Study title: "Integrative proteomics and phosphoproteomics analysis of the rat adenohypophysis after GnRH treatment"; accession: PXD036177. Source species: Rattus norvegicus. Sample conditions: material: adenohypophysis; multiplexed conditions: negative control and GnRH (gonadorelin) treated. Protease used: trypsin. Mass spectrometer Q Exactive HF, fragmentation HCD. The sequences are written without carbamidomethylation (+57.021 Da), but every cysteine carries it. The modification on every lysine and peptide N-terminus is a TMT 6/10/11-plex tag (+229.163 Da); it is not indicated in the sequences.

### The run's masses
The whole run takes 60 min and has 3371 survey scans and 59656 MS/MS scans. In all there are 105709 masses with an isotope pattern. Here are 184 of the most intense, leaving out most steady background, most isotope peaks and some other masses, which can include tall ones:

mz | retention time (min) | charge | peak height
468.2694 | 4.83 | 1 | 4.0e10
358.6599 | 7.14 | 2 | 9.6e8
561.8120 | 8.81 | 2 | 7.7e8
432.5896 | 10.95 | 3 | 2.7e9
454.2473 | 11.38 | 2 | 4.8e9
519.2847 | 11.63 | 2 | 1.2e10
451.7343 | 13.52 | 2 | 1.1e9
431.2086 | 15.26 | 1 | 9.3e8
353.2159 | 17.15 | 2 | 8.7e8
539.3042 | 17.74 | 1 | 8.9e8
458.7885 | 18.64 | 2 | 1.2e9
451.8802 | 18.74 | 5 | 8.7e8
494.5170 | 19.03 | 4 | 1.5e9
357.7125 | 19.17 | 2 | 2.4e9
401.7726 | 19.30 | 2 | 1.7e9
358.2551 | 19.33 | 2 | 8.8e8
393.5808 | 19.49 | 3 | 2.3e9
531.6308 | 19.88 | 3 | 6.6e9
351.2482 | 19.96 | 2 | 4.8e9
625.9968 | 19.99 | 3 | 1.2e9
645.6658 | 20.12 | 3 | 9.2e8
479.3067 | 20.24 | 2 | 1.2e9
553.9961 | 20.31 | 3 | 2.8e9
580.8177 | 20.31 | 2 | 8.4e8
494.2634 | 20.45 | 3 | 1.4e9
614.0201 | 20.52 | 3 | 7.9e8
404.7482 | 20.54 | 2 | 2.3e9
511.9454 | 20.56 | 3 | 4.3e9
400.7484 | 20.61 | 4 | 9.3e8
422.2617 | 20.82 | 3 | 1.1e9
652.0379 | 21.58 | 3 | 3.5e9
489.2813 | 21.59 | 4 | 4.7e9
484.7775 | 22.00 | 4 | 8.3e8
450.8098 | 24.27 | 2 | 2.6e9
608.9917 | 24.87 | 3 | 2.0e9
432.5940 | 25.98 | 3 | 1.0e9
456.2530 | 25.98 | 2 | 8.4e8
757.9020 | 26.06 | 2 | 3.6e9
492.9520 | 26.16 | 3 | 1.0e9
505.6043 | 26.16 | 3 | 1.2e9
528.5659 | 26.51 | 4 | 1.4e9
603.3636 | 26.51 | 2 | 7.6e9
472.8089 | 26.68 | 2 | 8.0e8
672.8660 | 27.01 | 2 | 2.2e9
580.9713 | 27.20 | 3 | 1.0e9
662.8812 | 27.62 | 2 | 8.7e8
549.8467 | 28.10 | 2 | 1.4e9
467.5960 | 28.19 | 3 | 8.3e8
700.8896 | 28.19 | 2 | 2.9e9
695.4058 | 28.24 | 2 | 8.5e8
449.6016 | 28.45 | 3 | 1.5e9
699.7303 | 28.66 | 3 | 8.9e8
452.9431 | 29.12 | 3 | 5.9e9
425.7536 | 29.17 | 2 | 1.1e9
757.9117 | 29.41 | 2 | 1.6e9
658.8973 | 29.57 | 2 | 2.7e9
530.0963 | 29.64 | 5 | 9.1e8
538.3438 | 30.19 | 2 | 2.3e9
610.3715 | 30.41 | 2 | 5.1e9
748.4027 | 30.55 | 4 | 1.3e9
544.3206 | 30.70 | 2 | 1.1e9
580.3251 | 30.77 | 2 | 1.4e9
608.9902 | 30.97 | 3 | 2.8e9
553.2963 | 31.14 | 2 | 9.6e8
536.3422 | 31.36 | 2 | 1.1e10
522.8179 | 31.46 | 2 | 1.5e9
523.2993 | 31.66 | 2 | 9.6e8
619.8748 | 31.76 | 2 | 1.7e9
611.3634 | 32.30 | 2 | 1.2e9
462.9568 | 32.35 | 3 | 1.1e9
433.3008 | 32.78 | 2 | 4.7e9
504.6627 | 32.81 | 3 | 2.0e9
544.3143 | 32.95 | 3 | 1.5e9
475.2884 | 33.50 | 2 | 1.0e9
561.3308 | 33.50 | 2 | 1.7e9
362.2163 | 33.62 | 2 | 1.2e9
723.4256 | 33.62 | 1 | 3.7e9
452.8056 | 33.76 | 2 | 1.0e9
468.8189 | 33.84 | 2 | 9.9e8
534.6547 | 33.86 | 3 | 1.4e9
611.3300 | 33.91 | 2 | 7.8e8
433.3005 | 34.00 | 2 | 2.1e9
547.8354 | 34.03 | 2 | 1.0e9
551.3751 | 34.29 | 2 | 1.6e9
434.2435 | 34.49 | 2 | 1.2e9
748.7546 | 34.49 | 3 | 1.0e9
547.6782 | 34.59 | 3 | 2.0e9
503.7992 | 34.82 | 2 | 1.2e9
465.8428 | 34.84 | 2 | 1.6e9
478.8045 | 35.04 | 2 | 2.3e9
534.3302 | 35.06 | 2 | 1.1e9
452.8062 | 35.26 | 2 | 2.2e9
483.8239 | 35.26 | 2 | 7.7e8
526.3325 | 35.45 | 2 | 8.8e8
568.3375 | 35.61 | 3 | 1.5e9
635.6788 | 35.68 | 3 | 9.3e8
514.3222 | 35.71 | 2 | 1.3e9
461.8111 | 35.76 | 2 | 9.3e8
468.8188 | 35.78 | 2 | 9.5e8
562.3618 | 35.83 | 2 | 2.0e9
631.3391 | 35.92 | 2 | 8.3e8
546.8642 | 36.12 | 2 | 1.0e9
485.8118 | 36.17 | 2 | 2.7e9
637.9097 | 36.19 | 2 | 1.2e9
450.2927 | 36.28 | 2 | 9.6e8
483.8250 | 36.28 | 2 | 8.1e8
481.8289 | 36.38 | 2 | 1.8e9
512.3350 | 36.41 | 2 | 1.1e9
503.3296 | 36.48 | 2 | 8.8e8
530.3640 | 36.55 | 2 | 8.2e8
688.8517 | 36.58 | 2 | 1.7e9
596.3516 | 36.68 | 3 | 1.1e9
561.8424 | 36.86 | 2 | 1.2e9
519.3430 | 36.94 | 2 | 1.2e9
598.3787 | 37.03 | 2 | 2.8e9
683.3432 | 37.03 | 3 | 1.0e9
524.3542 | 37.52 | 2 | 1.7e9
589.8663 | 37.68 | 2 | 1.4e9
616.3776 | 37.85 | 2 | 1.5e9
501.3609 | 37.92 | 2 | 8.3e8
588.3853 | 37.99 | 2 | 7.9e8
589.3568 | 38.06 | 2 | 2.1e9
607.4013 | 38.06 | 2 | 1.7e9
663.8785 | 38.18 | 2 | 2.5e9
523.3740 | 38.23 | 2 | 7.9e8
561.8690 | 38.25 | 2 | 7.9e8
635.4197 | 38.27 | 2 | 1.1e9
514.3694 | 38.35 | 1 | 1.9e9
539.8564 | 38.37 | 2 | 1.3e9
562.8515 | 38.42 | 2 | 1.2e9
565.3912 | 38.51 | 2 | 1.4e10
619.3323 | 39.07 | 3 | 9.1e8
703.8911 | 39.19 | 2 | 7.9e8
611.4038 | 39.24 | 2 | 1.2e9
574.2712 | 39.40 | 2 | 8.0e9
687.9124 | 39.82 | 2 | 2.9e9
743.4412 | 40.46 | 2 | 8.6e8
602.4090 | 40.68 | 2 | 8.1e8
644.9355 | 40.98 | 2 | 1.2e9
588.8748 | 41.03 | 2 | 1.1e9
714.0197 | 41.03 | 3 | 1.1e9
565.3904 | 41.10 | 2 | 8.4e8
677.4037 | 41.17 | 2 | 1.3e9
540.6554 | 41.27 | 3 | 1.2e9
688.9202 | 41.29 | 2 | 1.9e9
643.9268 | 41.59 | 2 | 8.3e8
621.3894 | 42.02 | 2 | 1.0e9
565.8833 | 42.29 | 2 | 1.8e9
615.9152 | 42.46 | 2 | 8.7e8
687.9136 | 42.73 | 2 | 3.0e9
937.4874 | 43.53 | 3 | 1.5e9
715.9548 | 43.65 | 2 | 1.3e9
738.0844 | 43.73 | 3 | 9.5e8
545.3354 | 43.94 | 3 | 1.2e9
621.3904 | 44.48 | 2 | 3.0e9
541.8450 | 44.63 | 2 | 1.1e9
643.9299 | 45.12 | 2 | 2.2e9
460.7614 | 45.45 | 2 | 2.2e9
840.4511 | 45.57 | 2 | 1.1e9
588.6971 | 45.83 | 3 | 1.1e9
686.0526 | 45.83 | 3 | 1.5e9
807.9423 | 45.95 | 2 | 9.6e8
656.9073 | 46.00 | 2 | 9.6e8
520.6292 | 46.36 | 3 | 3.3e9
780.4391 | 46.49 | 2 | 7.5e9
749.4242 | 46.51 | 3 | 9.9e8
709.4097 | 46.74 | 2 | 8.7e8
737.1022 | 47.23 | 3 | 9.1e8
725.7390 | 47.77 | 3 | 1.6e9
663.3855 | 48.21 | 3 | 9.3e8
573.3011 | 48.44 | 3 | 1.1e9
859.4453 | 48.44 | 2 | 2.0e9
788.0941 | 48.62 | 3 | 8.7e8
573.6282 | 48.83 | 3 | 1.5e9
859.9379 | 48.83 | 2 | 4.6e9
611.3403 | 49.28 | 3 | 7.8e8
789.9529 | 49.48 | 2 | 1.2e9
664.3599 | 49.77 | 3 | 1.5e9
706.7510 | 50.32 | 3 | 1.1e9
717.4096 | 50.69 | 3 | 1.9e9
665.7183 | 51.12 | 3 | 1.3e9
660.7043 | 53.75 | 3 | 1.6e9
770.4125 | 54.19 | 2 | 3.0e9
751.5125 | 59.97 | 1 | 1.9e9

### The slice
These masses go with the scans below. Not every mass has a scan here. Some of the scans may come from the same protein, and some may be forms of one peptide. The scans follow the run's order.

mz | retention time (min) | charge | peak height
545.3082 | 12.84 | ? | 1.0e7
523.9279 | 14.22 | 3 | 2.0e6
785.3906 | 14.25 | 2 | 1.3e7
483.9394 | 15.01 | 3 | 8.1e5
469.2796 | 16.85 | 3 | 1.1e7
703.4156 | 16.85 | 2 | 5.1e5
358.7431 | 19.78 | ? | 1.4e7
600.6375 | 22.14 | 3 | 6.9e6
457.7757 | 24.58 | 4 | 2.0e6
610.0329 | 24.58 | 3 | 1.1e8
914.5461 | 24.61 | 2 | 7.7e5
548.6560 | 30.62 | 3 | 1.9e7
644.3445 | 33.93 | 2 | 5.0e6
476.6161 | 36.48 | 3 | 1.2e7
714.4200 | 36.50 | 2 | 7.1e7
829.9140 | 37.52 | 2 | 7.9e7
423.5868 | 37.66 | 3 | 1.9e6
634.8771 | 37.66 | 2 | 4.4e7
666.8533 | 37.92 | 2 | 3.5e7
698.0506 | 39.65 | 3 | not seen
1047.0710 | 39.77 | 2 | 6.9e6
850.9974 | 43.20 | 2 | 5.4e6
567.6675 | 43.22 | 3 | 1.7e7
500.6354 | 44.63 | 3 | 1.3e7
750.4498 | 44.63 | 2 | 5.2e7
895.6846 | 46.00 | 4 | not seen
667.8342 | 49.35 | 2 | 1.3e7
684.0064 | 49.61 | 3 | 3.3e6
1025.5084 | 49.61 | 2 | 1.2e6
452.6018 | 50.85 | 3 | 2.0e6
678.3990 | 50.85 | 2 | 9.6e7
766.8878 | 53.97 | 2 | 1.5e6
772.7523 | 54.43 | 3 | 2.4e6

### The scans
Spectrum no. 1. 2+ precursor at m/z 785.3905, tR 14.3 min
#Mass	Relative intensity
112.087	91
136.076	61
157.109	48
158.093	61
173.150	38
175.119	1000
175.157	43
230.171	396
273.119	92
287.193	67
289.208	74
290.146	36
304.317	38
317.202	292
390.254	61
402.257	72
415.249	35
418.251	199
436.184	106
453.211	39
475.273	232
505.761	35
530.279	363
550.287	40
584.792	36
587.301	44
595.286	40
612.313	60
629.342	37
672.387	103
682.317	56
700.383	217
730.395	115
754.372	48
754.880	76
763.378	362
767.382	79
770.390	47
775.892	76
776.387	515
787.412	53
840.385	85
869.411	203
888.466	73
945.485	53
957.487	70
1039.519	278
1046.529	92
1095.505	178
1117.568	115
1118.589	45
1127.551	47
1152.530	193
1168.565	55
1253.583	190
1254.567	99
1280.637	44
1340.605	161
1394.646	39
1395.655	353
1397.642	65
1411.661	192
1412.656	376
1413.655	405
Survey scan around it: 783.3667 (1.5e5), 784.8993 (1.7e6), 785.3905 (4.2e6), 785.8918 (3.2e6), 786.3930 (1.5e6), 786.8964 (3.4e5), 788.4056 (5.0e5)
First choice: STGPGTGTGTAYDR, high
From: Claudin-3 (Cldn3, Q63400)
Fragment matches: 112.087 -> R-NH3 immonium | 136.076 -> Y immonium | 157.109 -> y1-H2O | 158.093 -> y1-NH3 | 175.119 -> y1 | 230.171 -> whole tag | 273.119 -> y2-NH3 | 289.208 -> a1 | 290.146 -> y2 | 317.202 -> b1 | 390.254 -> a2 | 418.251 -> b2 | 436.184 -> y3-NH3 | 453.211 -> y3 | 475.273 -> b3 | 629.342 -> b5 | 682.317 -> y6 | 730.395 -> b6 | 776.387 -> precursor-H2O(2+) | 787.412 -> b7 | 840.385 -> y8 | 888.466 -> b8 | 945.485 -> b9 | 1046.529 -> b10 | 1095.505 -> y11 | 1117.568 -> b11 | 1152.530 -> y12 | 1253.583 -> y13 | 1280.637 -> b12 | 1395.655 -> b13

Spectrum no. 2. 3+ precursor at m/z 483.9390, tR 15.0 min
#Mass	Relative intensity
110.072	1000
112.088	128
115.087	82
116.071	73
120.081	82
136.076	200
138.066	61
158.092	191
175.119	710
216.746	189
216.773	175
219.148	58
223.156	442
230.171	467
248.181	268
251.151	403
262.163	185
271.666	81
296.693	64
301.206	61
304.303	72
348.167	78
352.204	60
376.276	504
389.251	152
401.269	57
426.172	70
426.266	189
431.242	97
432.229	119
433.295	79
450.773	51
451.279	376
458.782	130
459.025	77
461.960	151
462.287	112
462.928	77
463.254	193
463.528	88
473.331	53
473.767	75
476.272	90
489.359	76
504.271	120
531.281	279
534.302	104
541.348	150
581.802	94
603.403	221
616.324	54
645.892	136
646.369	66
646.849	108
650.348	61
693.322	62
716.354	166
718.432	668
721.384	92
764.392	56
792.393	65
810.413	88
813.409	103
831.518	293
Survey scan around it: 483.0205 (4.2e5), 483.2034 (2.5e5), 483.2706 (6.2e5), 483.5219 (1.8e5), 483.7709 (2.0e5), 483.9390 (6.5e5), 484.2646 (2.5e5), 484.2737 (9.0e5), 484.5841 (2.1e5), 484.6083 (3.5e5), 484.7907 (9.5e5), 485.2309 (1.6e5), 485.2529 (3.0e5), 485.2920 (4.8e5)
First choice: GRPPPPDDTLR, high
From: Pleckstrin homology domain-containing family H member 3 (Plekhh3, Q3B7L1)
Fragment matches: 112.088 -> R-NH3 immonium | 158.092 -> y1-NH3 | 175.119 -> y1 | 230.171 -> whole tag | 262.163 -> b3-NH3(2+) | 389.251 -> y3 | 426.266 -> b2-NH3 | 473.767 -> b7(2+) | 504.271 -> y4 | 531.281 -> b8(2+) | 581.802 -> b9(2+) | 716.354 -> y6 | 813.409 -> y7 | 831.518 -> b6

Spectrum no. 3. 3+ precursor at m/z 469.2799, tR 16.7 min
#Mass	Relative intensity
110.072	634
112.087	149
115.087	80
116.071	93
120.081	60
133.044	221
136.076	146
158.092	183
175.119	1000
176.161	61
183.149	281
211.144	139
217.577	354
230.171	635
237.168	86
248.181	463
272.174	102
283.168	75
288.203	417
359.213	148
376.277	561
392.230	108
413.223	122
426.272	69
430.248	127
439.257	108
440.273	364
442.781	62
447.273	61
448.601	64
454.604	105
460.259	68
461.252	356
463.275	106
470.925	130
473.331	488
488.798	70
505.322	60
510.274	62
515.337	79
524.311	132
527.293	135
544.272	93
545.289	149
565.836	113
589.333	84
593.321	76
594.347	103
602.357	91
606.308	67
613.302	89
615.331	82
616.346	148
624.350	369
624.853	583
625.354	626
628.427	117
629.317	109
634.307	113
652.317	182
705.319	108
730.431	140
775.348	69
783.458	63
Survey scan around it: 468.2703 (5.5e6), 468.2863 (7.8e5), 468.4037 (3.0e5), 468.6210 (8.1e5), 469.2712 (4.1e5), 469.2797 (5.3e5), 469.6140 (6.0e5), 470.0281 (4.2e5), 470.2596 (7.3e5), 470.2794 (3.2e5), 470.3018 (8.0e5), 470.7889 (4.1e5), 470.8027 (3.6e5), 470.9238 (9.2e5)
First choice: EYKPPGTR, high
From: Dual specificity tyrosine-phosphorylation-regulated kinase 1A (Dyrk1a, Q63470)
Fragment matches: 112.087 -> R-NH3 immonium | 136.076 -> Y immonium | 158.092 -> y1-NH3 | 175.119 -> y1 | 230.171 -> whole tag | 359.213 -> b1 | 430.248 -> y4 | 440.273 -> b3(2+) | 442.781 -> y6(2+) | 463.275 -> precursor-H2O(3+) | 488.798 -> b4(2+) | 510.274 -> y5-NH3 | 524.311 -> y7(2+) | 527.293 -> y5 | 565.836 -> b6(2+)

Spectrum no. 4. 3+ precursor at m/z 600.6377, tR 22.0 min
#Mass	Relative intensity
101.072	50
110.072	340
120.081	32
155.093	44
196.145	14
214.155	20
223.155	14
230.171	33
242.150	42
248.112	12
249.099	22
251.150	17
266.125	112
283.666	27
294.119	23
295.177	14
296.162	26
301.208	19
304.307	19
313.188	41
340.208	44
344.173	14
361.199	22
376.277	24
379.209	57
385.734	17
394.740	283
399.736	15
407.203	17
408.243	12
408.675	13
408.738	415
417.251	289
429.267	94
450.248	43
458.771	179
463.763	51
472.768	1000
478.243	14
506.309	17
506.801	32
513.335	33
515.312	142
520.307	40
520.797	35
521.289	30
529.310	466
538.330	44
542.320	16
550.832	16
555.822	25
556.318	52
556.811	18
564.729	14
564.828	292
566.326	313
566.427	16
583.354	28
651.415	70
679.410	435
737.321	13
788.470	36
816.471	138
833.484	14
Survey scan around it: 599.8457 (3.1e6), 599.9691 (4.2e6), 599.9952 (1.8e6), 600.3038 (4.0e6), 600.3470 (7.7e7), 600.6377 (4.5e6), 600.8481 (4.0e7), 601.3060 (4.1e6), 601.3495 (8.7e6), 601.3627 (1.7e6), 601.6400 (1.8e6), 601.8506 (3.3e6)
First choice: no peptide assigned

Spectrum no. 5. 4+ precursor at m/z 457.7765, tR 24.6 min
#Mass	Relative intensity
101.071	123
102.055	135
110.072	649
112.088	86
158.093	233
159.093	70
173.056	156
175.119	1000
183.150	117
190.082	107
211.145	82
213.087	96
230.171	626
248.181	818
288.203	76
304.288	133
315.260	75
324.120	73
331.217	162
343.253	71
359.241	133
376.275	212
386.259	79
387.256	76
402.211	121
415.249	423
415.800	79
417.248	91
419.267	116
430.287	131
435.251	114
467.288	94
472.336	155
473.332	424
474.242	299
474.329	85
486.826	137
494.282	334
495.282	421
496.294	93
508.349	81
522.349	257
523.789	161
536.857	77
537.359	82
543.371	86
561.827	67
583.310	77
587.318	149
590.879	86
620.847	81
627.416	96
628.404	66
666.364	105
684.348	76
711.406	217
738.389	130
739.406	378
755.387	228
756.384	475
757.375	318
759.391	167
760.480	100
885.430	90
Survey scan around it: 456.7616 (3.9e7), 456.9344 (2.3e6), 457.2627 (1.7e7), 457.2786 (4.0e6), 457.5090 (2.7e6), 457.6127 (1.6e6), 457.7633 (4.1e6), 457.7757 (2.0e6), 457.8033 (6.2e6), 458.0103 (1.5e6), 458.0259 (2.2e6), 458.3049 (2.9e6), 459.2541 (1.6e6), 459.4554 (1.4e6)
First choice: GQPDEELKPK, high
From: Tyrosine--tRNA ligase, cytoplasmic (Yars1, Q4KM49)
Fragment matches: 101.071 -> Q immonium | 102.055 -> E immonium | 230.171 -> whole tag | 376.275 -> y1 | 387.256 -> a2 | 415.249 -> b2 | 415.800 -> y3(2+) | 472.336 -> y4(2+) | 473.332 -> y2 | 495.282 -> b3-NH3 | 536.857 -> y5(2+) | 537.359 -> y5(2+) iso1 | 756.384 -> b5 | 885.430 -> b6

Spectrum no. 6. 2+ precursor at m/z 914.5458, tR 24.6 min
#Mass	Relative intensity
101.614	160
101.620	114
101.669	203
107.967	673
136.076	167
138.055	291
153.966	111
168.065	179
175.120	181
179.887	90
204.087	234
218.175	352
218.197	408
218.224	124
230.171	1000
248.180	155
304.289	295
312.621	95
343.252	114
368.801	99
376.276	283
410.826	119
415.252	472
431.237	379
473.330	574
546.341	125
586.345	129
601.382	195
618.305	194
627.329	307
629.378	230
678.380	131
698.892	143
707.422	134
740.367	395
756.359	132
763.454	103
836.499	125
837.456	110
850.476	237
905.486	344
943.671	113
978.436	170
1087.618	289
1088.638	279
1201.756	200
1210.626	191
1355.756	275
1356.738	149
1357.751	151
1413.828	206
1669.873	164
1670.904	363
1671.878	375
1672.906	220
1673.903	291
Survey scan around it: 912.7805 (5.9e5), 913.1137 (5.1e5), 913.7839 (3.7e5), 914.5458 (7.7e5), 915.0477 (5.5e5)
The same neutral mass as scan 5, in a different charge state and at about the same time. Recurring here: scan 5's b2, y1 and y2.
First choice: GQPDEELKPK, high
From: Tyrosine--tRNA ligase, cytoplasmic (Yars1, Q4KM49)
Fragment matches: 230.171 -> whole tag | 376.276 -> y1 | 415.252 -> b2 | 473.330 -> y2 | 601.382 -> y6(2+) | 627.329 -> b4 | 678.380 -> b8(2+) | 707.422 -> y8(2+) | 943.671 -> y4 | 1201.756 -> y6 | 1355.756 -> b8 | 1413.828 -> y8

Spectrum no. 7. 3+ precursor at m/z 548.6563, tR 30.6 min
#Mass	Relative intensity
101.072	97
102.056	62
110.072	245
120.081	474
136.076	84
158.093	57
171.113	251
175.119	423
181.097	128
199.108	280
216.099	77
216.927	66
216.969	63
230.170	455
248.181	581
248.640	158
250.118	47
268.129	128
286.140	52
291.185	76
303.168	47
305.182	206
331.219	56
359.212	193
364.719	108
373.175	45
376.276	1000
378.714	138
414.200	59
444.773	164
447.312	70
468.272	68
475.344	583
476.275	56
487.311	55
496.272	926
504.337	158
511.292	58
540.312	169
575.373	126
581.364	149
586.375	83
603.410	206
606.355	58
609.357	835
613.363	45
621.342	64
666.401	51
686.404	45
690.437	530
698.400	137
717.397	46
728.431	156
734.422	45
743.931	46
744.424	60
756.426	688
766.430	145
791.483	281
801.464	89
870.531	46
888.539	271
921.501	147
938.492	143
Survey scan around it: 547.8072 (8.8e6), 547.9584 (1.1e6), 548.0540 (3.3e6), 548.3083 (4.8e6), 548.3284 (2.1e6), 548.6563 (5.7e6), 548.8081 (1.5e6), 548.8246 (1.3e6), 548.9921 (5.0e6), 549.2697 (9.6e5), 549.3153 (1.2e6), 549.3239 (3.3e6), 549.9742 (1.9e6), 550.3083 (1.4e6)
First choice: EHLFPTSQVK, high
From: Short-chain specific acyl-CoA dehydrogenase, mitochondrial (Acads, P15651)
Fragment matches: 101.072 -> Q immonium | 102.056 -> E immonium | 110.072 -> H immonium | 120.081 -> F immonium | 171.113 -> internal PT-CO | 181.097 -> internal PT-H2O | 199.108 -> internal PT | 216.099 -> internal SQ | 230.170 -> whole tag | 248.640 -> b2(2+) | 268.129 -> internal PTS-H2O | 286.140 -> internal PTS | 305.182 -> b3(2+) | 331.219 -> a1 | 359.212 -> b1 | 376.276 -> y1 | 378.714 -> b4(2+) | 414.200 -> internal PTSQ | 444.773 -> y6(2+) | 475.344 -> y2 | 496.272 -> b2 | 581.364 -> a3 | 586.375 -> y3-NH3 | 603.410 -> y3 | 609.357 -> b3 | 690.437 -> y4 | 728.431 -> a4 | 756.426 -> b4 | 791.483 -> y5 | 870.531 -> y6-H2O | 888.539 -> y6

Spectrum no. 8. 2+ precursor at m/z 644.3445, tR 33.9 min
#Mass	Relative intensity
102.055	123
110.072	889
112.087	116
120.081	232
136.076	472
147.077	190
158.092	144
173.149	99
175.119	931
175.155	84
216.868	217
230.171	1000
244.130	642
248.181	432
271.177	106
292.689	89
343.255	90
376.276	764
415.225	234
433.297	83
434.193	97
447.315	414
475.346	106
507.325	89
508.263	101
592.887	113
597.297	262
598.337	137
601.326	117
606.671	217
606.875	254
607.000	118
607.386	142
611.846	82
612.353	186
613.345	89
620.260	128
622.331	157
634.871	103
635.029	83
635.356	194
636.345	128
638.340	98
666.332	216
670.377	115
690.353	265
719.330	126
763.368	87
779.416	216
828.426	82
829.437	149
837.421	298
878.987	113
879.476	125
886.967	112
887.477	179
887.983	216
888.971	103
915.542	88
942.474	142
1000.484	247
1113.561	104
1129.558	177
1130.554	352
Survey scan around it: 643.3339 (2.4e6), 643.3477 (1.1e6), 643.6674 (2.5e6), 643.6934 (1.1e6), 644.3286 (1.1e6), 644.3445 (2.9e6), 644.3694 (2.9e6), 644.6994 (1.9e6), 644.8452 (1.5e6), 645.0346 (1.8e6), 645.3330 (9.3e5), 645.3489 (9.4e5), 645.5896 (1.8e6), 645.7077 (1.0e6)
First choice: TETEFYLR, high
From: Beta-mannosidase (Manba, Q4FZV0)
Fragment matches: 102.055 -> E immonium | 112.087 -> R-NH3 immonium | 120.081 -> F immonium | 136.076 -> Y immonium | 158.092 -> y1-NH3 | 175.119 -> y1 | 230.171 -> whole tag | 271.177 -> y2-NH3 | 598.337 -> y4 | 690.353 -> b4 | 828.426 -> y6 | 837.421 -> b5 | 1000.484 -> b6 | 1113.561 -> b7

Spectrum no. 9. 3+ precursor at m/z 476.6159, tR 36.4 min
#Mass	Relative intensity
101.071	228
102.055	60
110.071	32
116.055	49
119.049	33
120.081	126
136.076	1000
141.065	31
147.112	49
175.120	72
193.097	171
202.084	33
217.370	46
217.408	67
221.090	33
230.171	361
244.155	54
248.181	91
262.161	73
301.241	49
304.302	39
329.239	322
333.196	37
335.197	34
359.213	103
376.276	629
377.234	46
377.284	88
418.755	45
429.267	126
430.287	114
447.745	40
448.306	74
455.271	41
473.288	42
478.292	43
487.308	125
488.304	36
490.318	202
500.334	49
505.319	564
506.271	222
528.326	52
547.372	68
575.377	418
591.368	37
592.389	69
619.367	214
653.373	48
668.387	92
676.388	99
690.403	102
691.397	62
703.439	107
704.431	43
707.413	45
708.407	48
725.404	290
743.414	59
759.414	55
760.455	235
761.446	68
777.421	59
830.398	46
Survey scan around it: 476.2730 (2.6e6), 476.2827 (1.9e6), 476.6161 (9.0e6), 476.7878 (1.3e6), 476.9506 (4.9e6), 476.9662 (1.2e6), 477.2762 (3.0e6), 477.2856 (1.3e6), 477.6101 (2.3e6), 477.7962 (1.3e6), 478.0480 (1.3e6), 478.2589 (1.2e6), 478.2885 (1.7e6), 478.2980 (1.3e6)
First choice: VFVQGYEK, high
From: Tyrosine--tRNA ligase, cytoplasmic (Yars1, Q4KM49)
Fragment matches: 101.071 -> Q immonium | 102.055 -> E immonium | 120.081 -> F immonium | 136.076 -> Y immonium | 193.097 -> internal GY-CO | 221.090 -> internal GY | 230.171 -> whole tag | 244.155 -> y2-H2O(2+) | 301.241 -> a1 | 329.239 -> b1 | 376.276 -> y1 | 487.308 -> y2-H2O | 505.319 -> y2 | 575.377 -> b3 | 668.387 -> y3 | 703.439 -> b4 | 725.404 -> y4 | 760.455 -> b5

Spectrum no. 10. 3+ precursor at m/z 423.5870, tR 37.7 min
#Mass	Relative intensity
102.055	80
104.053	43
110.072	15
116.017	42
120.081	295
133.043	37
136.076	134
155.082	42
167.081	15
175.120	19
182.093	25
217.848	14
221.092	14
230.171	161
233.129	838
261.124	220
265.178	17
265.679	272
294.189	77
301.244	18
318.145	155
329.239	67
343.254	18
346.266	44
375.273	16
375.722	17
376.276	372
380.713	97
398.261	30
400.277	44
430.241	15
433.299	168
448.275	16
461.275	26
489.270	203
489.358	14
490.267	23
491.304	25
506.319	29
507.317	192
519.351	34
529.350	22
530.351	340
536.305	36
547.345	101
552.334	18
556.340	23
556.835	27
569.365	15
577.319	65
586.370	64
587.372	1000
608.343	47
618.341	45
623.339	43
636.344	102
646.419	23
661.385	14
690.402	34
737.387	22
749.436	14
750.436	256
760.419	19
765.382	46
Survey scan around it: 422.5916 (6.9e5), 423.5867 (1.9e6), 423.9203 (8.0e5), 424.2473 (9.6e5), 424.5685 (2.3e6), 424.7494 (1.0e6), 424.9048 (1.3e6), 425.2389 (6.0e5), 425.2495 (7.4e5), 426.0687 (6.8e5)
First choice: LGFVSCK, high
From: Tyrosine--tRNA ligase, cytoplasmic (Yars1, Q4KM49)
Fragment matches: 120.081 -> F immonium | 133.043 -> C(cam) immonium | 230.171 -> whole tag | 343.254 -> b1 | 376.276 -> y1 | 400.277 -> b2 | 519.351 -> a3 | 536.305 -> y2 | 547.345 -> b3 | 623.339 -> y3 | 646.419 -> b4

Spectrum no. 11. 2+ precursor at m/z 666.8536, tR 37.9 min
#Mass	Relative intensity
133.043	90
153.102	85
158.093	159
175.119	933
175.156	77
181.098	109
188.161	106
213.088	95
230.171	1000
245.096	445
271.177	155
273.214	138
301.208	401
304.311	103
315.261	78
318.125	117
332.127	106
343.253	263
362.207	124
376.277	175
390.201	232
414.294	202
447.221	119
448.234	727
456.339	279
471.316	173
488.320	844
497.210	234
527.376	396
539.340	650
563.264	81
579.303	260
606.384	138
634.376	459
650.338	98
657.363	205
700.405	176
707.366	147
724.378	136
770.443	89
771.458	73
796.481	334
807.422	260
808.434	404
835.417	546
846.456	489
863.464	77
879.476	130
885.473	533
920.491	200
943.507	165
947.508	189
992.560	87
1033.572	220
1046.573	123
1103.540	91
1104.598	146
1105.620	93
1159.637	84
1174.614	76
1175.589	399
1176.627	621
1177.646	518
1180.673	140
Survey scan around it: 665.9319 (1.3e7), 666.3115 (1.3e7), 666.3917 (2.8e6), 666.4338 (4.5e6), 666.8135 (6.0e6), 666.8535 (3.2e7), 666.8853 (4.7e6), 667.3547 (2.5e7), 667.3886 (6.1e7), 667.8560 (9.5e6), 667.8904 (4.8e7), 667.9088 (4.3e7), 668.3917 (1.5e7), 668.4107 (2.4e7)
First choice: CGPLIDLCR, high
From: Threonine--tRNA ligase 1, cytoplasmic (Tars1, Q5XHY5)
Fragment matches: 133.043 -> C(cam) immonium | 158.093 -> y1-NH3 | 175.119 -> y1 | 230.171 -> whole tag | 318.125 -> y2-NH3 | 362.207 -> a1 | 390.201 -> b1 | 447.221 -> b2 | 448.234 -> y3 | 563.264 -> y4 | 657.363 -> b4 | 770.443 -> b5 | 885.473 -> b6 | 943.507 -> y8

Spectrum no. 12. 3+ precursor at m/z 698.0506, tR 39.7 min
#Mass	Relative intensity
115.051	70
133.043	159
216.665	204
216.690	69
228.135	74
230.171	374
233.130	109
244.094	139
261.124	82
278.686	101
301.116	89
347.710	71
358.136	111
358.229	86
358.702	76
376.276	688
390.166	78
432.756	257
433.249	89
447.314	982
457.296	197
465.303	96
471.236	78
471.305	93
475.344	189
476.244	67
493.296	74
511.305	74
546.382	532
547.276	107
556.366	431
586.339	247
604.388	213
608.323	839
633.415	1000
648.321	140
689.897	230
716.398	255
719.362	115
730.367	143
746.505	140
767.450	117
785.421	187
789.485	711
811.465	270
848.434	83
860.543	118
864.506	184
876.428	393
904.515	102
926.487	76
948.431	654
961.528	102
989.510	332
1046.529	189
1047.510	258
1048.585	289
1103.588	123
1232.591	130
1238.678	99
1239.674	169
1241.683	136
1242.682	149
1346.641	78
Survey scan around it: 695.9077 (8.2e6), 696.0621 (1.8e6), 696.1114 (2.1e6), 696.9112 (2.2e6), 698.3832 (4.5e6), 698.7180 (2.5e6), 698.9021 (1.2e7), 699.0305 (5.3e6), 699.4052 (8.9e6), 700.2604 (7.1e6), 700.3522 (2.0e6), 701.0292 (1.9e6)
First choice: QVVCCIGGENLSVAK, high
From: 26S proteasome non-ATPase regulatory subunit 5 (Psmd5, G3V8G2)
Fragment matches: 133.043 -> C(cam) immonium | 228.135 -> internal IGG | 230.171 -> whole tag | 244.094 -> internal GGE | 301.116 -> internal GEN | 358.136 -> internal GGEN | 358.229 -> b1 | 376.276 -> y1 | 447.314 -> y2 | 457.296 -> b2 | 546.382 -> y3 | 556.366 -> b3 | 633.415 -> y4 | 716.398 -> b4 | 746.505 -> y5 | 848.434 -> a5 | 860.543 -> y6 | 876.428 -> b5 | 989.510 -> b6 | 1046.529 -> b7 | 1232.591 -> b9 | 1346.641 -> b10
Probably mixed in: MDATANDVPSPYEVK (3+, m/z 699.03): 475.344 -> y2 | 547.276 -> b3 | 604.388 -> y3 | 648.321 -> b4 | 719.362 -> b5 | 767.450 -> y4 | 864.506 -> y5 | 948.431 -> b7 | 1048.585 -> y7

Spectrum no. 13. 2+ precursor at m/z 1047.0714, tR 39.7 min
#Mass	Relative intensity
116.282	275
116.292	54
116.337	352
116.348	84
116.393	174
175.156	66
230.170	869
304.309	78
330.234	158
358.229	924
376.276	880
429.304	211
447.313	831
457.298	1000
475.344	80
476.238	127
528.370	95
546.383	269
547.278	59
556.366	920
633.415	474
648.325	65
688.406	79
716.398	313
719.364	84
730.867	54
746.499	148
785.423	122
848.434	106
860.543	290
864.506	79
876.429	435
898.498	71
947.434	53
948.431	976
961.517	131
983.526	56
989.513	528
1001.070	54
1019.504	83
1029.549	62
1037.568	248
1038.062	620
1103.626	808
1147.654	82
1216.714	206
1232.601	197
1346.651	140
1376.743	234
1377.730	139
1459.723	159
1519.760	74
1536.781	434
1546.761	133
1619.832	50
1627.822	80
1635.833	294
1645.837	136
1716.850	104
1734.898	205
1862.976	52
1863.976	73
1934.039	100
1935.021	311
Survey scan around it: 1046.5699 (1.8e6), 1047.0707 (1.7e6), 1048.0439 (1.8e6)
First choice: QVVCCIGGENLSVAK via the M+1 peak, high
From: 26S proteasome non-ATPase regulatory subunit 5 (Psmd5, G3V8G2)
Fragment matches: 230.170 -> whole tag | 330.234 -> a1 | 358.229 -> b1 | 376.276 -> y1 | 429.304 -> a2 | 447.313 -> y2 | 457.298 -> b2 | 528.370 -> a3 | 546.383 -> y3 | 556.366 -> b3 | 633.415 -> y4 | 688.406 -> a4 | 716.398 -> b4 | 746.499 -> y5 | 848.434 -> a5 | 860.543 -> y6 | 876.429 -> b5 | 961.517 -> a6 | 989.513 -> b6 | 1037.568 -> precursor-H2O(2+) | 1038.062 -> precursor-NH3(2+) | 1103.626 -> y9 | 1216.714 -> y10 | 1232.601 -> b9 | 1346.651 -> b10 | 1376.743 -> y11 | 1459.723 -> b11 | 1519.760 -> y12-NH3 | 1536.781 -> y12 | 1546.761 -> b12 | 1627.822 -> b13-H2O | 1635.833 -> y13 | 1645.837 -> b13 | 1716.850 -> b14 | 1734.898 -> y14

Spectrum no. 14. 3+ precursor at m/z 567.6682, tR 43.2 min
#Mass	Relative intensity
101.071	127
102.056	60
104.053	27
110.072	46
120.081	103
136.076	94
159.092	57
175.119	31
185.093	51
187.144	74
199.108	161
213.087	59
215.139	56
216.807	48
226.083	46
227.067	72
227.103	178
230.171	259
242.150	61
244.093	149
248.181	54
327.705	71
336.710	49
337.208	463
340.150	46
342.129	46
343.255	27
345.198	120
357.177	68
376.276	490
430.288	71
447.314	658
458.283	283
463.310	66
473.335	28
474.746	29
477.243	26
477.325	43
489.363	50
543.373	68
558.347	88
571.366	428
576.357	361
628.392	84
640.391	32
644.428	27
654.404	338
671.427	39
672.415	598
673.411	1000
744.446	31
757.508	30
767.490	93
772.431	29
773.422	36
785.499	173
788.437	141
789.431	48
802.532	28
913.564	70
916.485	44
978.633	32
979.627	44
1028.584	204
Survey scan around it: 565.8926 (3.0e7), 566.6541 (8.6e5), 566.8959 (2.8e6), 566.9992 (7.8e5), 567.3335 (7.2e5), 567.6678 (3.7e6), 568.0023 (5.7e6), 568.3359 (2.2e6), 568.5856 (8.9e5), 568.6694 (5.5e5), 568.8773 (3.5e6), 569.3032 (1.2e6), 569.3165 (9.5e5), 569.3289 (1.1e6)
First choice: DLITLQDPEAK, high
From: NADH-cytochrome b5 reductase 2 (Cyb5r2, Q6AY12)
Fragment matches: 101.071 -> Q immonium | 102.056 -> E immonium | 185.093 -> internal DP-CO | 187.144 -> internal IT-CO | 199.108 -> internal PE-CO | 213.087 -> internal DP | 215.139 -> internal IT | 227.103 -> internal PE | 230.171 -> whole tag | 242.150 -> internal LQ | 244.093 -> internal QD | 337.208 -> y4(2+) | 342.129 -> internal DPE | 345.198 -> b1 | 357.177 -> internal LQD | 376.276 -> y1 | 430.288 -> a2 | 447.314 -> y2 | 458.283 -> b2 | 543.373 -> a3 | 558.347 -> y3-H2O | 571.366 -> b3 | 576.357 -> y3 | 654.404 -> b4-H2O | 672.415 -> b4 | 673.411 -> y4 | 757.508 -> a5 | 767.490 -> b5-H2O | 785.499 -> b5 | 788.437 -> y5 | 913.564 -> b6 | 1028.584 -> b7

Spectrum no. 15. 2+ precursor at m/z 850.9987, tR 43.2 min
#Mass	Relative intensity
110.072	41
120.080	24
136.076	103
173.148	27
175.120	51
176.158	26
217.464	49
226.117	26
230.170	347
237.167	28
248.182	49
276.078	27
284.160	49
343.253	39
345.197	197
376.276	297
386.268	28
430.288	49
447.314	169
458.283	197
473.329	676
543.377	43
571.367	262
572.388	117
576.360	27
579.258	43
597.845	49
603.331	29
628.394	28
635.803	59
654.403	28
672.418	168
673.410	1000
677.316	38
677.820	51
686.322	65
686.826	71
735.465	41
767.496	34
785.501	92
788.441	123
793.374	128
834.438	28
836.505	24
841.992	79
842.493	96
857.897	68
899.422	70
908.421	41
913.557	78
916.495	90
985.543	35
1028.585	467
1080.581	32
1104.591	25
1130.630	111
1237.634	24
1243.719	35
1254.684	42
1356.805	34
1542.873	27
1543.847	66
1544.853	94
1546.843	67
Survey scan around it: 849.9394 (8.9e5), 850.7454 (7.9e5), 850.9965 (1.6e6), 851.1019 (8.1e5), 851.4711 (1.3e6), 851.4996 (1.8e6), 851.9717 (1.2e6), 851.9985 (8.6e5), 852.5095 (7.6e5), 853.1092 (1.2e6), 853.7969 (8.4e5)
The same neutral mass as scan 14, at another charge and at about the same time. Shared peaks include that scan's b5, b6, b7, y1, y2, y3, y4 and y5.
First choice: DLITLQDPEAK, high
From: NADH-cytochrome b5 reductase 2 (Cyb5r2, Q6AY12)
Fragment matches: 230.170 -> whole tag | 345.197 -> b1 | 376.276 -> y1 | 430.288 -> a2 | 447.314 -> y2 | 458.283 -> b2 | 543.377 -> a3 | 571.367 -> b3 | 576.360 -> y3 | 654.403 -> b4-H2O | 672.418 -> b4 | 673.410 -> y4 | 767.496 -> b5-H2O | 785.501 -> b5 | 788.441 -> y5 | 841.992 -> precursor-H2O(2+) | 842.493 -> precursor-NH3(2+) | 913.557 -> b6 | 916.495 -> y6 | 1028.585 -> b7 | 1130.630 -> y8 | 1243.719 -> y9 | 1254.684 -> b9 | 1356.805 -> y10

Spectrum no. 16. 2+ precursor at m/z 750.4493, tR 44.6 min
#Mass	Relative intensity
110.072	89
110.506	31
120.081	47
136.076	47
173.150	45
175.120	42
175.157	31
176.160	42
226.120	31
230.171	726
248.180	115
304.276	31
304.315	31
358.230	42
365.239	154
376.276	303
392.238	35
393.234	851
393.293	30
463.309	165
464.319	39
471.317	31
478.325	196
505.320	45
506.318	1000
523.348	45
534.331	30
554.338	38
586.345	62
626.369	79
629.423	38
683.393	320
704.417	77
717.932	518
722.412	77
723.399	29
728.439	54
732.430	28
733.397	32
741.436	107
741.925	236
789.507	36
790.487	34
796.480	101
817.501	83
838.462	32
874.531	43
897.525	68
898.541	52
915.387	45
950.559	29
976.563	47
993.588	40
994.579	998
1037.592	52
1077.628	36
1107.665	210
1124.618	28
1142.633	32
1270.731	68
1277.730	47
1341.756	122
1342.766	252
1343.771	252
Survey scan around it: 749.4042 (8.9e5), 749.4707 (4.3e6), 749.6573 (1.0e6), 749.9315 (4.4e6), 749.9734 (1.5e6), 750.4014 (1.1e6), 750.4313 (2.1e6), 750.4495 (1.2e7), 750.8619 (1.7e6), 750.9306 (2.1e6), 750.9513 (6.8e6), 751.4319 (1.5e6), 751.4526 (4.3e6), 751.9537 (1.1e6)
First choice: YLPTLGYSK, high
From: Tyrosine--tRNA ligase, cytoplasmic (Yars1, Q4KM49)
Fragment matches: 136.076 -> Y immonium | 230.171 -> whole tag | 365.239 -> a1 | 376.276 -> y1 | 393.234 -> b1 | 463.309 -> y2 | 478.325 -> a2 | 506.318 -> b2 | 554.338 -> y8(2+) | 626.369 -> y3 | 683.393 -> y4 | 704.417 -> b4 | 741.436 -> precursor-H2O(2+) | 741.925 -> precursor-NH3(2+) | 789.507 -> a5 | 796.480 -> y5 | 817.501 -> b5 | 874.531 -> b6 | 897.525 -> y6 | 976.563 -> y7-H2O | 994.579 -> y7 | 1037.592 -> b7 | 1107.665 -> y8 | 1124.618 -> b8

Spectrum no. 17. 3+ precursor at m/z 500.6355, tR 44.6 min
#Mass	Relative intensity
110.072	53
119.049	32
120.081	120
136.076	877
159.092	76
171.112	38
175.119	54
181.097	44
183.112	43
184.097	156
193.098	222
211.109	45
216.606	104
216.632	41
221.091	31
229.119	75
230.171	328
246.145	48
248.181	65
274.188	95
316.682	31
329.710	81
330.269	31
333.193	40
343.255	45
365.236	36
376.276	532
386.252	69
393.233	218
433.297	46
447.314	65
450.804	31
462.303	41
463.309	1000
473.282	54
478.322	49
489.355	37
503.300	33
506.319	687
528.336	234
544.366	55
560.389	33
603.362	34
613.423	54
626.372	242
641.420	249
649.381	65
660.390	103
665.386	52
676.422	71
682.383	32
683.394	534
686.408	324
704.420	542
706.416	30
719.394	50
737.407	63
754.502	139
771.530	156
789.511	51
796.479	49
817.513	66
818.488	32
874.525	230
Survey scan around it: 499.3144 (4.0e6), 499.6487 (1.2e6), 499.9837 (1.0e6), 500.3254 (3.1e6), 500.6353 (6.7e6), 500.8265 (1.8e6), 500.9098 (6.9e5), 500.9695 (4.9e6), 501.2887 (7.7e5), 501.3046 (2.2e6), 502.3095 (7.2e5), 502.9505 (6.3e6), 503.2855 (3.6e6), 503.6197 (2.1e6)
Same neutral mass as scan 16, at another charge and at about the same time. Shared peaks include that scan's b2, b4, b6, y1, y2, y3, y4 and y5.
First choice: YLPTLGYSK, high
From: Tyrosine--tRNA ligase, cytoplasmic (Yars1, Q4KM49)
Fragment matches: 136.076 -> Y immonium | 171.112 -> internal LG | 193.098 -> internal GY-CO | 221.091 -> internal GY | 230.171 -> whole tag | 333.193 -> y4-H2O(2+) | 365.236 -> a1 | 376.276 -> y1 | 393.233 -> b1 | 463.309 -> y2 | 478.322 -> a2 | 506.319 -> b2 | 626.372 -> y3 | 665.386 -> y4-H2O | 676.422 -> a4 | 683.394 -> y4 | 686.408 -> b4-H2O | 704.420 -> b4 | 796.479 -> y5 | 874.525 -> b6

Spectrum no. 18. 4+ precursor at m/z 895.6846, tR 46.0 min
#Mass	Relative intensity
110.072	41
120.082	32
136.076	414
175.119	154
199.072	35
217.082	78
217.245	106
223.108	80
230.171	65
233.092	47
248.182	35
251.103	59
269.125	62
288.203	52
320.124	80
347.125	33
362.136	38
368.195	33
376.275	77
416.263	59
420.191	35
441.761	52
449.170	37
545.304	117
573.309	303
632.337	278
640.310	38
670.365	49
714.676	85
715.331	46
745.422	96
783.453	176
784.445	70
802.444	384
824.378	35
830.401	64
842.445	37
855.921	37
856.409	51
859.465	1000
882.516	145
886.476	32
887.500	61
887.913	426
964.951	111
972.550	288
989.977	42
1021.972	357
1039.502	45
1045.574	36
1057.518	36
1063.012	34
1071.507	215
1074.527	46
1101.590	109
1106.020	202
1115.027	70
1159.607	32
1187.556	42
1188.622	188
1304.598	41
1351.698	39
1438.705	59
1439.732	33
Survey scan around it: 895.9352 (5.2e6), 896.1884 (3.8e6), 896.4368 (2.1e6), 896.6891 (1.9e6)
First choice: EVDPLVYNM[Oxidation]SHEDPGNVSYSEIGGLSEQIR, high
From: 26S proteasome regulatory subunit 10B (Psmc6, A6KDZ6)
Fragment matches: 110.072 -> H immonium | 136.076 -> Y immonium | 175.119 -> y1 | 199.072 -> internal SE-H2O | 217.082 -> internal SE | 223.108 -> internal SY-CO | 230.171 -> whole tag | 233.092 -> internal SY-H2O | 251.103 -> internal SY | 269.125 -> internal PGN | 288.203 -> y2 | 368.195 -> internal PGNV | 416.263 -> y3 | 545.304 -> y4 | 573.309 -> b3 | 632.337 -> y5 | 670.365 -> b4 | 745.422 -> y6 | 783.453 -> b5 | 802.444 -> y7 | 830.401 -> b12(2+) | 842.445 -> y8-NH3 | 859.465 -> y8 | 882.516 -> b6 | 887.913 -> b13(2+) | 964.951 -> b15(2+) | 972.550 -> y9 | 1021.972 -> b16(2+) | 1045.574 -> b7 | 1071.507 -> b17(2+) | 1101.590 -> y10 | 1106.020 -> b18-H2O(2+) | 1115.027 -> b18(2+) | 1159.607 -> b8 | 1187.556 -> b19-H2O(2+) | 1188.622 -> y11 | 1304.598 -> b21(2+) | 1351.698 -> y12 | 1438.705 -> y13

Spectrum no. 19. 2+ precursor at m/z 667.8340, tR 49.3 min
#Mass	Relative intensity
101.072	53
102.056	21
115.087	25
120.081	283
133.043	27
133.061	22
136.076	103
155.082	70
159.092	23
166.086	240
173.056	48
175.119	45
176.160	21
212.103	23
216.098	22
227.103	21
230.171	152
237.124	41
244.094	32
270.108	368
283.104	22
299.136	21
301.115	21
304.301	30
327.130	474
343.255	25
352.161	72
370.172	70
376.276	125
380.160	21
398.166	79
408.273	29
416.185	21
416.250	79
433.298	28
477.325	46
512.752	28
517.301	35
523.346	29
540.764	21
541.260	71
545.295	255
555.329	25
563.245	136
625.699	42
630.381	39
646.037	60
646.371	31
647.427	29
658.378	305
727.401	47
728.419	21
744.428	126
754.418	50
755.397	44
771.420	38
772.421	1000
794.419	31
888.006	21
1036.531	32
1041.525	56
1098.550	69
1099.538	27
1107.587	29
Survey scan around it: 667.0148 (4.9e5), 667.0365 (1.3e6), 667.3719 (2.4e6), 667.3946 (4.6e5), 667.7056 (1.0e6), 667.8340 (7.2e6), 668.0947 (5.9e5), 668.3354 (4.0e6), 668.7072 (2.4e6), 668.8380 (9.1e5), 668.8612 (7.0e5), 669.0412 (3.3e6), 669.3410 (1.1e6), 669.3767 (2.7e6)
First choice: WELNPGDGAF, high
From: Threonine--tRNA ligase 1, cytoplasmic (Tars1, Q5XHY5)
Fragment matches: 102.056 -> E immonium | 120.081 -> F immonium | 155.082 -> internal PG | 159.092 -> W immonium | 166.086 -> y1 | 173.056 -> internal GD | 212.103 -> internal NP | 230.171 -> whole tag | 237.124 -> y2 | 244.094 -> internal DGA | 270.108 -> internal PGD | 301.115 -> internal GDGA | 327.130 -> internal PGDG | 398.166 -> internal PGDGA | 416.250 -> b1 | 517.301 -> a2 | 545.295 -> b2 | 563.245 -> y6 | 630.381 -> a3 | 658.378 -> b3 | 744.428 -> a4 | 755.397 -> b4-NH3 | 772.421 -> b4 | 1041.525 -> b7 | 1098.550 -> b8

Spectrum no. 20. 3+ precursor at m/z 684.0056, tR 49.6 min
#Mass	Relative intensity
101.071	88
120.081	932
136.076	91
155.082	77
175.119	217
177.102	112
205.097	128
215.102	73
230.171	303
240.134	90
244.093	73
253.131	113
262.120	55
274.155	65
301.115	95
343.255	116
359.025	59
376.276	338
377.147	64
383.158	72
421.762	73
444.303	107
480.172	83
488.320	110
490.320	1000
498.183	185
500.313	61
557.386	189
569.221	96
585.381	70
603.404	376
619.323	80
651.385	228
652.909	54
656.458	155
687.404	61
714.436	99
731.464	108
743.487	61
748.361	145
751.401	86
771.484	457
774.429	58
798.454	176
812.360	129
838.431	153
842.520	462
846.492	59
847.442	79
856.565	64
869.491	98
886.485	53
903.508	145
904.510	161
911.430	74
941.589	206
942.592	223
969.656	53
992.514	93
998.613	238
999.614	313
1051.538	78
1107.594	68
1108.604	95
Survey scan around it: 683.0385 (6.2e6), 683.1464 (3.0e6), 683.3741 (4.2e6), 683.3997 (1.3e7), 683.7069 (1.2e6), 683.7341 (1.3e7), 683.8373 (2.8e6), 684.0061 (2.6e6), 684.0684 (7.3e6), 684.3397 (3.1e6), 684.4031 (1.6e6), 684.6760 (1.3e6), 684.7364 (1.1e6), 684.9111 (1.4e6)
First choice: LM[Oxidation]FNSPGFVEFVM[Oxidation]DR, high
From: 26S proteasome non-ATPase regulatory subunit 5 (Psmd5, G3V8G2)
Fragment matches: 120.081 -> F immonium | 175.119 -> y1 | 230.171 -> whole tag | 343.255 -> b1 | 619.323 -> y5-CH4SO | 687.404 -> b4-CH4SO | 748.361 -> y6-CH4SO | 751.401 -> b4 | 812.360 -> y6 | 838.431 -> b5 | 911.430 -> y7 | 992.514 -> b7
Probably mixed in: LTIVDAVGFGDQINK (3+, m/z 683.40): 376.276 -> y1 | 444.303 -> b2 | 490.320 -> y2 | 557.386 -> b3 | 603.404 -> y3 | 656.458 -> b4 | 731.464 -> y4 | 771.484 -> b5 | 842.520 -> b6 | 846.492 -> y5 | 903.508 -> y6 | 941.589 -> b7 | 998.613 -> b8 | 1107.594 -> y8

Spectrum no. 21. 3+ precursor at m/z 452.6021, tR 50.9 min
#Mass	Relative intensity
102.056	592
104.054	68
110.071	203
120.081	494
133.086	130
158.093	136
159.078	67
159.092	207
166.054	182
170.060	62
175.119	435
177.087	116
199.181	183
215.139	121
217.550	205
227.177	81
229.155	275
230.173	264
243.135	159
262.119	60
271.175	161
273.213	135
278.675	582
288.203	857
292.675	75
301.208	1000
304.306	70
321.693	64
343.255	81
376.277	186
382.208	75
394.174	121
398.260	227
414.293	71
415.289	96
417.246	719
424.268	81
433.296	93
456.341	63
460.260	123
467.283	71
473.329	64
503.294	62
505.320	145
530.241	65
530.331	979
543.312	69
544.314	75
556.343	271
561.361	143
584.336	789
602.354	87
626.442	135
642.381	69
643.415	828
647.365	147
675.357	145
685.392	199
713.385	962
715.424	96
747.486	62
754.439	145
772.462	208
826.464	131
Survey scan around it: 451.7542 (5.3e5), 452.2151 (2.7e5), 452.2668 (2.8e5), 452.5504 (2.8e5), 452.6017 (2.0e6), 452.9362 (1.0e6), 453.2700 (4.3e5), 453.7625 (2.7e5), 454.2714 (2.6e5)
First choice: APWELLELR, high
From: Tyrosine--tRNA ligase, cytoplasmic (Yars1, Q4KM49)
Fragment matches: 102.056 -> E immonium | 158.093 -> y1-NH3 | 159.092 -> W immonium | 175.119 -> y1 | 199.181 -> internal LL-CO | 215.139 -> internal EL-CO | 227.177 -> internal LL | 230.173 -> whole tag | 243.135 -> internal EL | 271.175 -> y2-NH3 | 273.213 -> a1 | 288.203 -> y2 | 301.208 -> b1 | 398.260 -> b2 | 417.246 -> y3 | 530.331 -> y4 | 556.343 -> a3 | 584.336 -> b3 | 643.415 -> y5 | 685.392 -> a4 | 713.385 -> b4 | 754.439 -> y6-H2O | 772.462 -> y6 | 826.464 -> b5

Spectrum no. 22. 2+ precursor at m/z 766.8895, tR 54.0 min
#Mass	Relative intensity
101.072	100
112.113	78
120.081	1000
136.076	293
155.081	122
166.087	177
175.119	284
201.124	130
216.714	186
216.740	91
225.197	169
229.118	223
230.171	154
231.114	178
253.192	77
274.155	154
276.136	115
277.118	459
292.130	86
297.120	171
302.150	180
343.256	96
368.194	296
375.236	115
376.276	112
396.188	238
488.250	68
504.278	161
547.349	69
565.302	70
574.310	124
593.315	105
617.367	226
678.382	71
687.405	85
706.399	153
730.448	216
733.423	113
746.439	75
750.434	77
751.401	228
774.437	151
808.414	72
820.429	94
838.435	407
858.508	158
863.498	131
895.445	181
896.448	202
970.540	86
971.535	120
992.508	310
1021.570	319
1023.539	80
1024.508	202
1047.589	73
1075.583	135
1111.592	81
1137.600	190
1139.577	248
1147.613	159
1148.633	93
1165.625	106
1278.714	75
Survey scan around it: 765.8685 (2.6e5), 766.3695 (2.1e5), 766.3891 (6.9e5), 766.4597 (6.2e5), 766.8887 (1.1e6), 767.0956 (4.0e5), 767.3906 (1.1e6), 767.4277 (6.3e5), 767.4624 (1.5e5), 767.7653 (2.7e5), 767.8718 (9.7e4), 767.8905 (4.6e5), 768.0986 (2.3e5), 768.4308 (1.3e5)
Compared with scan 20, the neutral mass is about 517.23 Da lighter. Shared peaks include scan 20's b1, b4, b5 and b7.
First choice: LM[Oxidation]FNSPGFVEF, high
From: 26S proteasome non-ATPase regulatory subunit 5 (Psmd5, G3V8G2)
Fragment matches: 120.081 -> F immonium | 166.087 -> y1 | 230.171 -> whole tag | 277.118 -> y2-H2O | 302.150 -> internal PGF | 343.256 -> b1 | 687.405 -> b4-CH4SO | 751.401 -> b4 | 774.437 -> b5-CH4SO | 820.429 -> b5-H2O | 838.435 -> b5 | 992.508 -> b7 | 1075.583 -> b8-CH4SO | 1139.577 -> b8

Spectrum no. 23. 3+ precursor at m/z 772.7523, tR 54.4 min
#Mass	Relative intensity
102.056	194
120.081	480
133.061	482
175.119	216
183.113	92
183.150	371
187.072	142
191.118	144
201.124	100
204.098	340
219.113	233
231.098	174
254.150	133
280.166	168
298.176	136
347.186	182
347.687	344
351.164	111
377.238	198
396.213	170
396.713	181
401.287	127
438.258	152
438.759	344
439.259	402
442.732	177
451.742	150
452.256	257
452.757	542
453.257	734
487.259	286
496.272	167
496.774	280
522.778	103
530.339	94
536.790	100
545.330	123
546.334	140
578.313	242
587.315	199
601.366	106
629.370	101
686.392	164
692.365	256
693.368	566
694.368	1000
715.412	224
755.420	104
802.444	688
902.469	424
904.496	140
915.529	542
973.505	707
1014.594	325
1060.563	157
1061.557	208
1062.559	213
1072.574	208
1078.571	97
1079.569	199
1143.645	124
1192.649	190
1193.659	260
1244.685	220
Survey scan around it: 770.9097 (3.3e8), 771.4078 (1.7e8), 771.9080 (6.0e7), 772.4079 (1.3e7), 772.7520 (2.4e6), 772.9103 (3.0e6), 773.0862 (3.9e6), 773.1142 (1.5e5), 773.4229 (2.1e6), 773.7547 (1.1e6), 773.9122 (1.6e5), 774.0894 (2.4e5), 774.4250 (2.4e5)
First choice: IVEDSEAVTEVLSNAELLR, fairly high
From: 26S proteasome non-ATPase regulatory subunit 5 (Psmd5, G3V8G2)
Fragment matches: 102.056 -> E immonium | 175.119 -> y1 | 401.287 -> y3 | 601.366 -> y5 | 686.392 -> b4 | 715.412 -> y6 | 755.420 -> b5-H2O | 802.444 -> y7 | 902.469 -> b6 | 915.529 -> y8 | 973.505 -> b7 | 1014.594 -> y9 | 1072.574 -> b8 | 1143.645 -> y10 | 1244.685 -> y11

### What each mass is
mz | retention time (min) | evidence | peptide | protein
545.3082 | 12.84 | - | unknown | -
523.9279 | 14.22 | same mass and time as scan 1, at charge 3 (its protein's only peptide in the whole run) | STGPGTGTGTAYDR | Cldn3 (rests on one peptide)
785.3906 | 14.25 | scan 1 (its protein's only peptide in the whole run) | STGPGTGTGTAYDR | Cldn3 (rests on one peptide)
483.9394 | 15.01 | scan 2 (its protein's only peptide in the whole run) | GRPPPPDDTLR | Plekhh3 (rests on one peptide)
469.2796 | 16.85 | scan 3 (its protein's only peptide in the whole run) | EYKPPGTR | Dyrk1a (rests on one peptide)
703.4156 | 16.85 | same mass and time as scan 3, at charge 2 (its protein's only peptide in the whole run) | EYKPPGTR | Dyrk1a (rests on one peptide)
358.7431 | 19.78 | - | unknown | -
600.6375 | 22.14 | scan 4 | unknown | -
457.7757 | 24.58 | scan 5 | GQPDEELKPK | Yars1
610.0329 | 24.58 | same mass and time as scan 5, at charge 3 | GQPDEELKPK | Yars1
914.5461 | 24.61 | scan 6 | GQPDEELKPK | Yars1
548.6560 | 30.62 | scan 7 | EHLFPTSQVK | Acads
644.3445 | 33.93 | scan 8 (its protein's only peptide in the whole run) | TETEFYLR | Manba (rests on one peptide)
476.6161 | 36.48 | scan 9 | VFVQGYEK | Yars1
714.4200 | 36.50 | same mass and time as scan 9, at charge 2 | VFVQGYEK | Yars1
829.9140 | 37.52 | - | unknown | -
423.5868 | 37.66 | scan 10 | LGFVSCK | Yars1
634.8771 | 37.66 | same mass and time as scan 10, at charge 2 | LGFVSCK | Yars1
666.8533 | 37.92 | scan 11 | CGPLIDLCR | Tars1
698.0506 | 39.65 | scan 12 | QVVCCIGGENLSVAK | Psmd5
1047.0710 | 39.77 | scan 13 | QVVCCIGGENLSVAK via the M+1 peak | Psmd5
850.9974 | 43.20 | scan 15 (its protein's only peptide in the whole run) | DLITLQDPEAK | Cyb5r2 (rests on one peptide)
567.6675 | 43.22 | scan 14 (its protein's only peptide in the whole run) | DLITLQDPEAK | Cyb5r2 (rests on one peptide)
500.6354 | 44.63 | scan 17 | YLPTLGYSK | Yars1
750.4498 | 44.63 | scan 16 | YLPTLGYSK | Yars1
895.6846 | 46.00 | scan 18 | EVDPLVYNM[Oxidation]SHEDPGNVSYSEIGGLSEQIR | Psmc6
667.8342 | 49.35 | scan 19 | WELNPGDGAF | Tars1
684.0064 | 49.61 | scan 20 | LM[Oxidation]FNSPGFVEFVM[Oxidation]DR | Psmd5
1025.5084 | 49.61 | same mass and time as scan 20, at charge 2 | LM[Oxidation]FNSPGFVEFVM[Oxidation]DR | Psmd5
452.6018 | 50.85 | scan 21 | APWELLELR | Yars1
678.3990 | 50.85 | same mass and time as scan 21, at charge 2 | APWELLELR | Yars1
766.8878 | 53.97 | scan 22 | LM[Oxidation]FNSPGFVEF | Psmd5
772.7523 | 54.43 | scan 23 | IVEDSEAVTEVLSNAELLR | Psmd5

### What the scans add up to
- Scans 5, 6, 9, 10, 16, 17 and 21: 5 peptides of Tyrosine--tRNA ligase, cytoplasmic (Yars1, Q4KM49). These scans cover residues 85-93, 198-206, 467-484 and 514-520 of its 528 residues.
- Scans 11 and 19: 2 peptides of Threonine--tRNA ligase 1, cytoplasmic (Tars1, Q5XHY5). These scans cover residues 226-234 and 502-511 of its 695 residues.
- Scans 12, 13, 20, 22 and 23: 4 peptides of 26S proteasome non-ATPase regulatory subunit 5 (Psmd5, G3V8G2). These scans cover residues 110-143 and 430-444 of its 504 residues.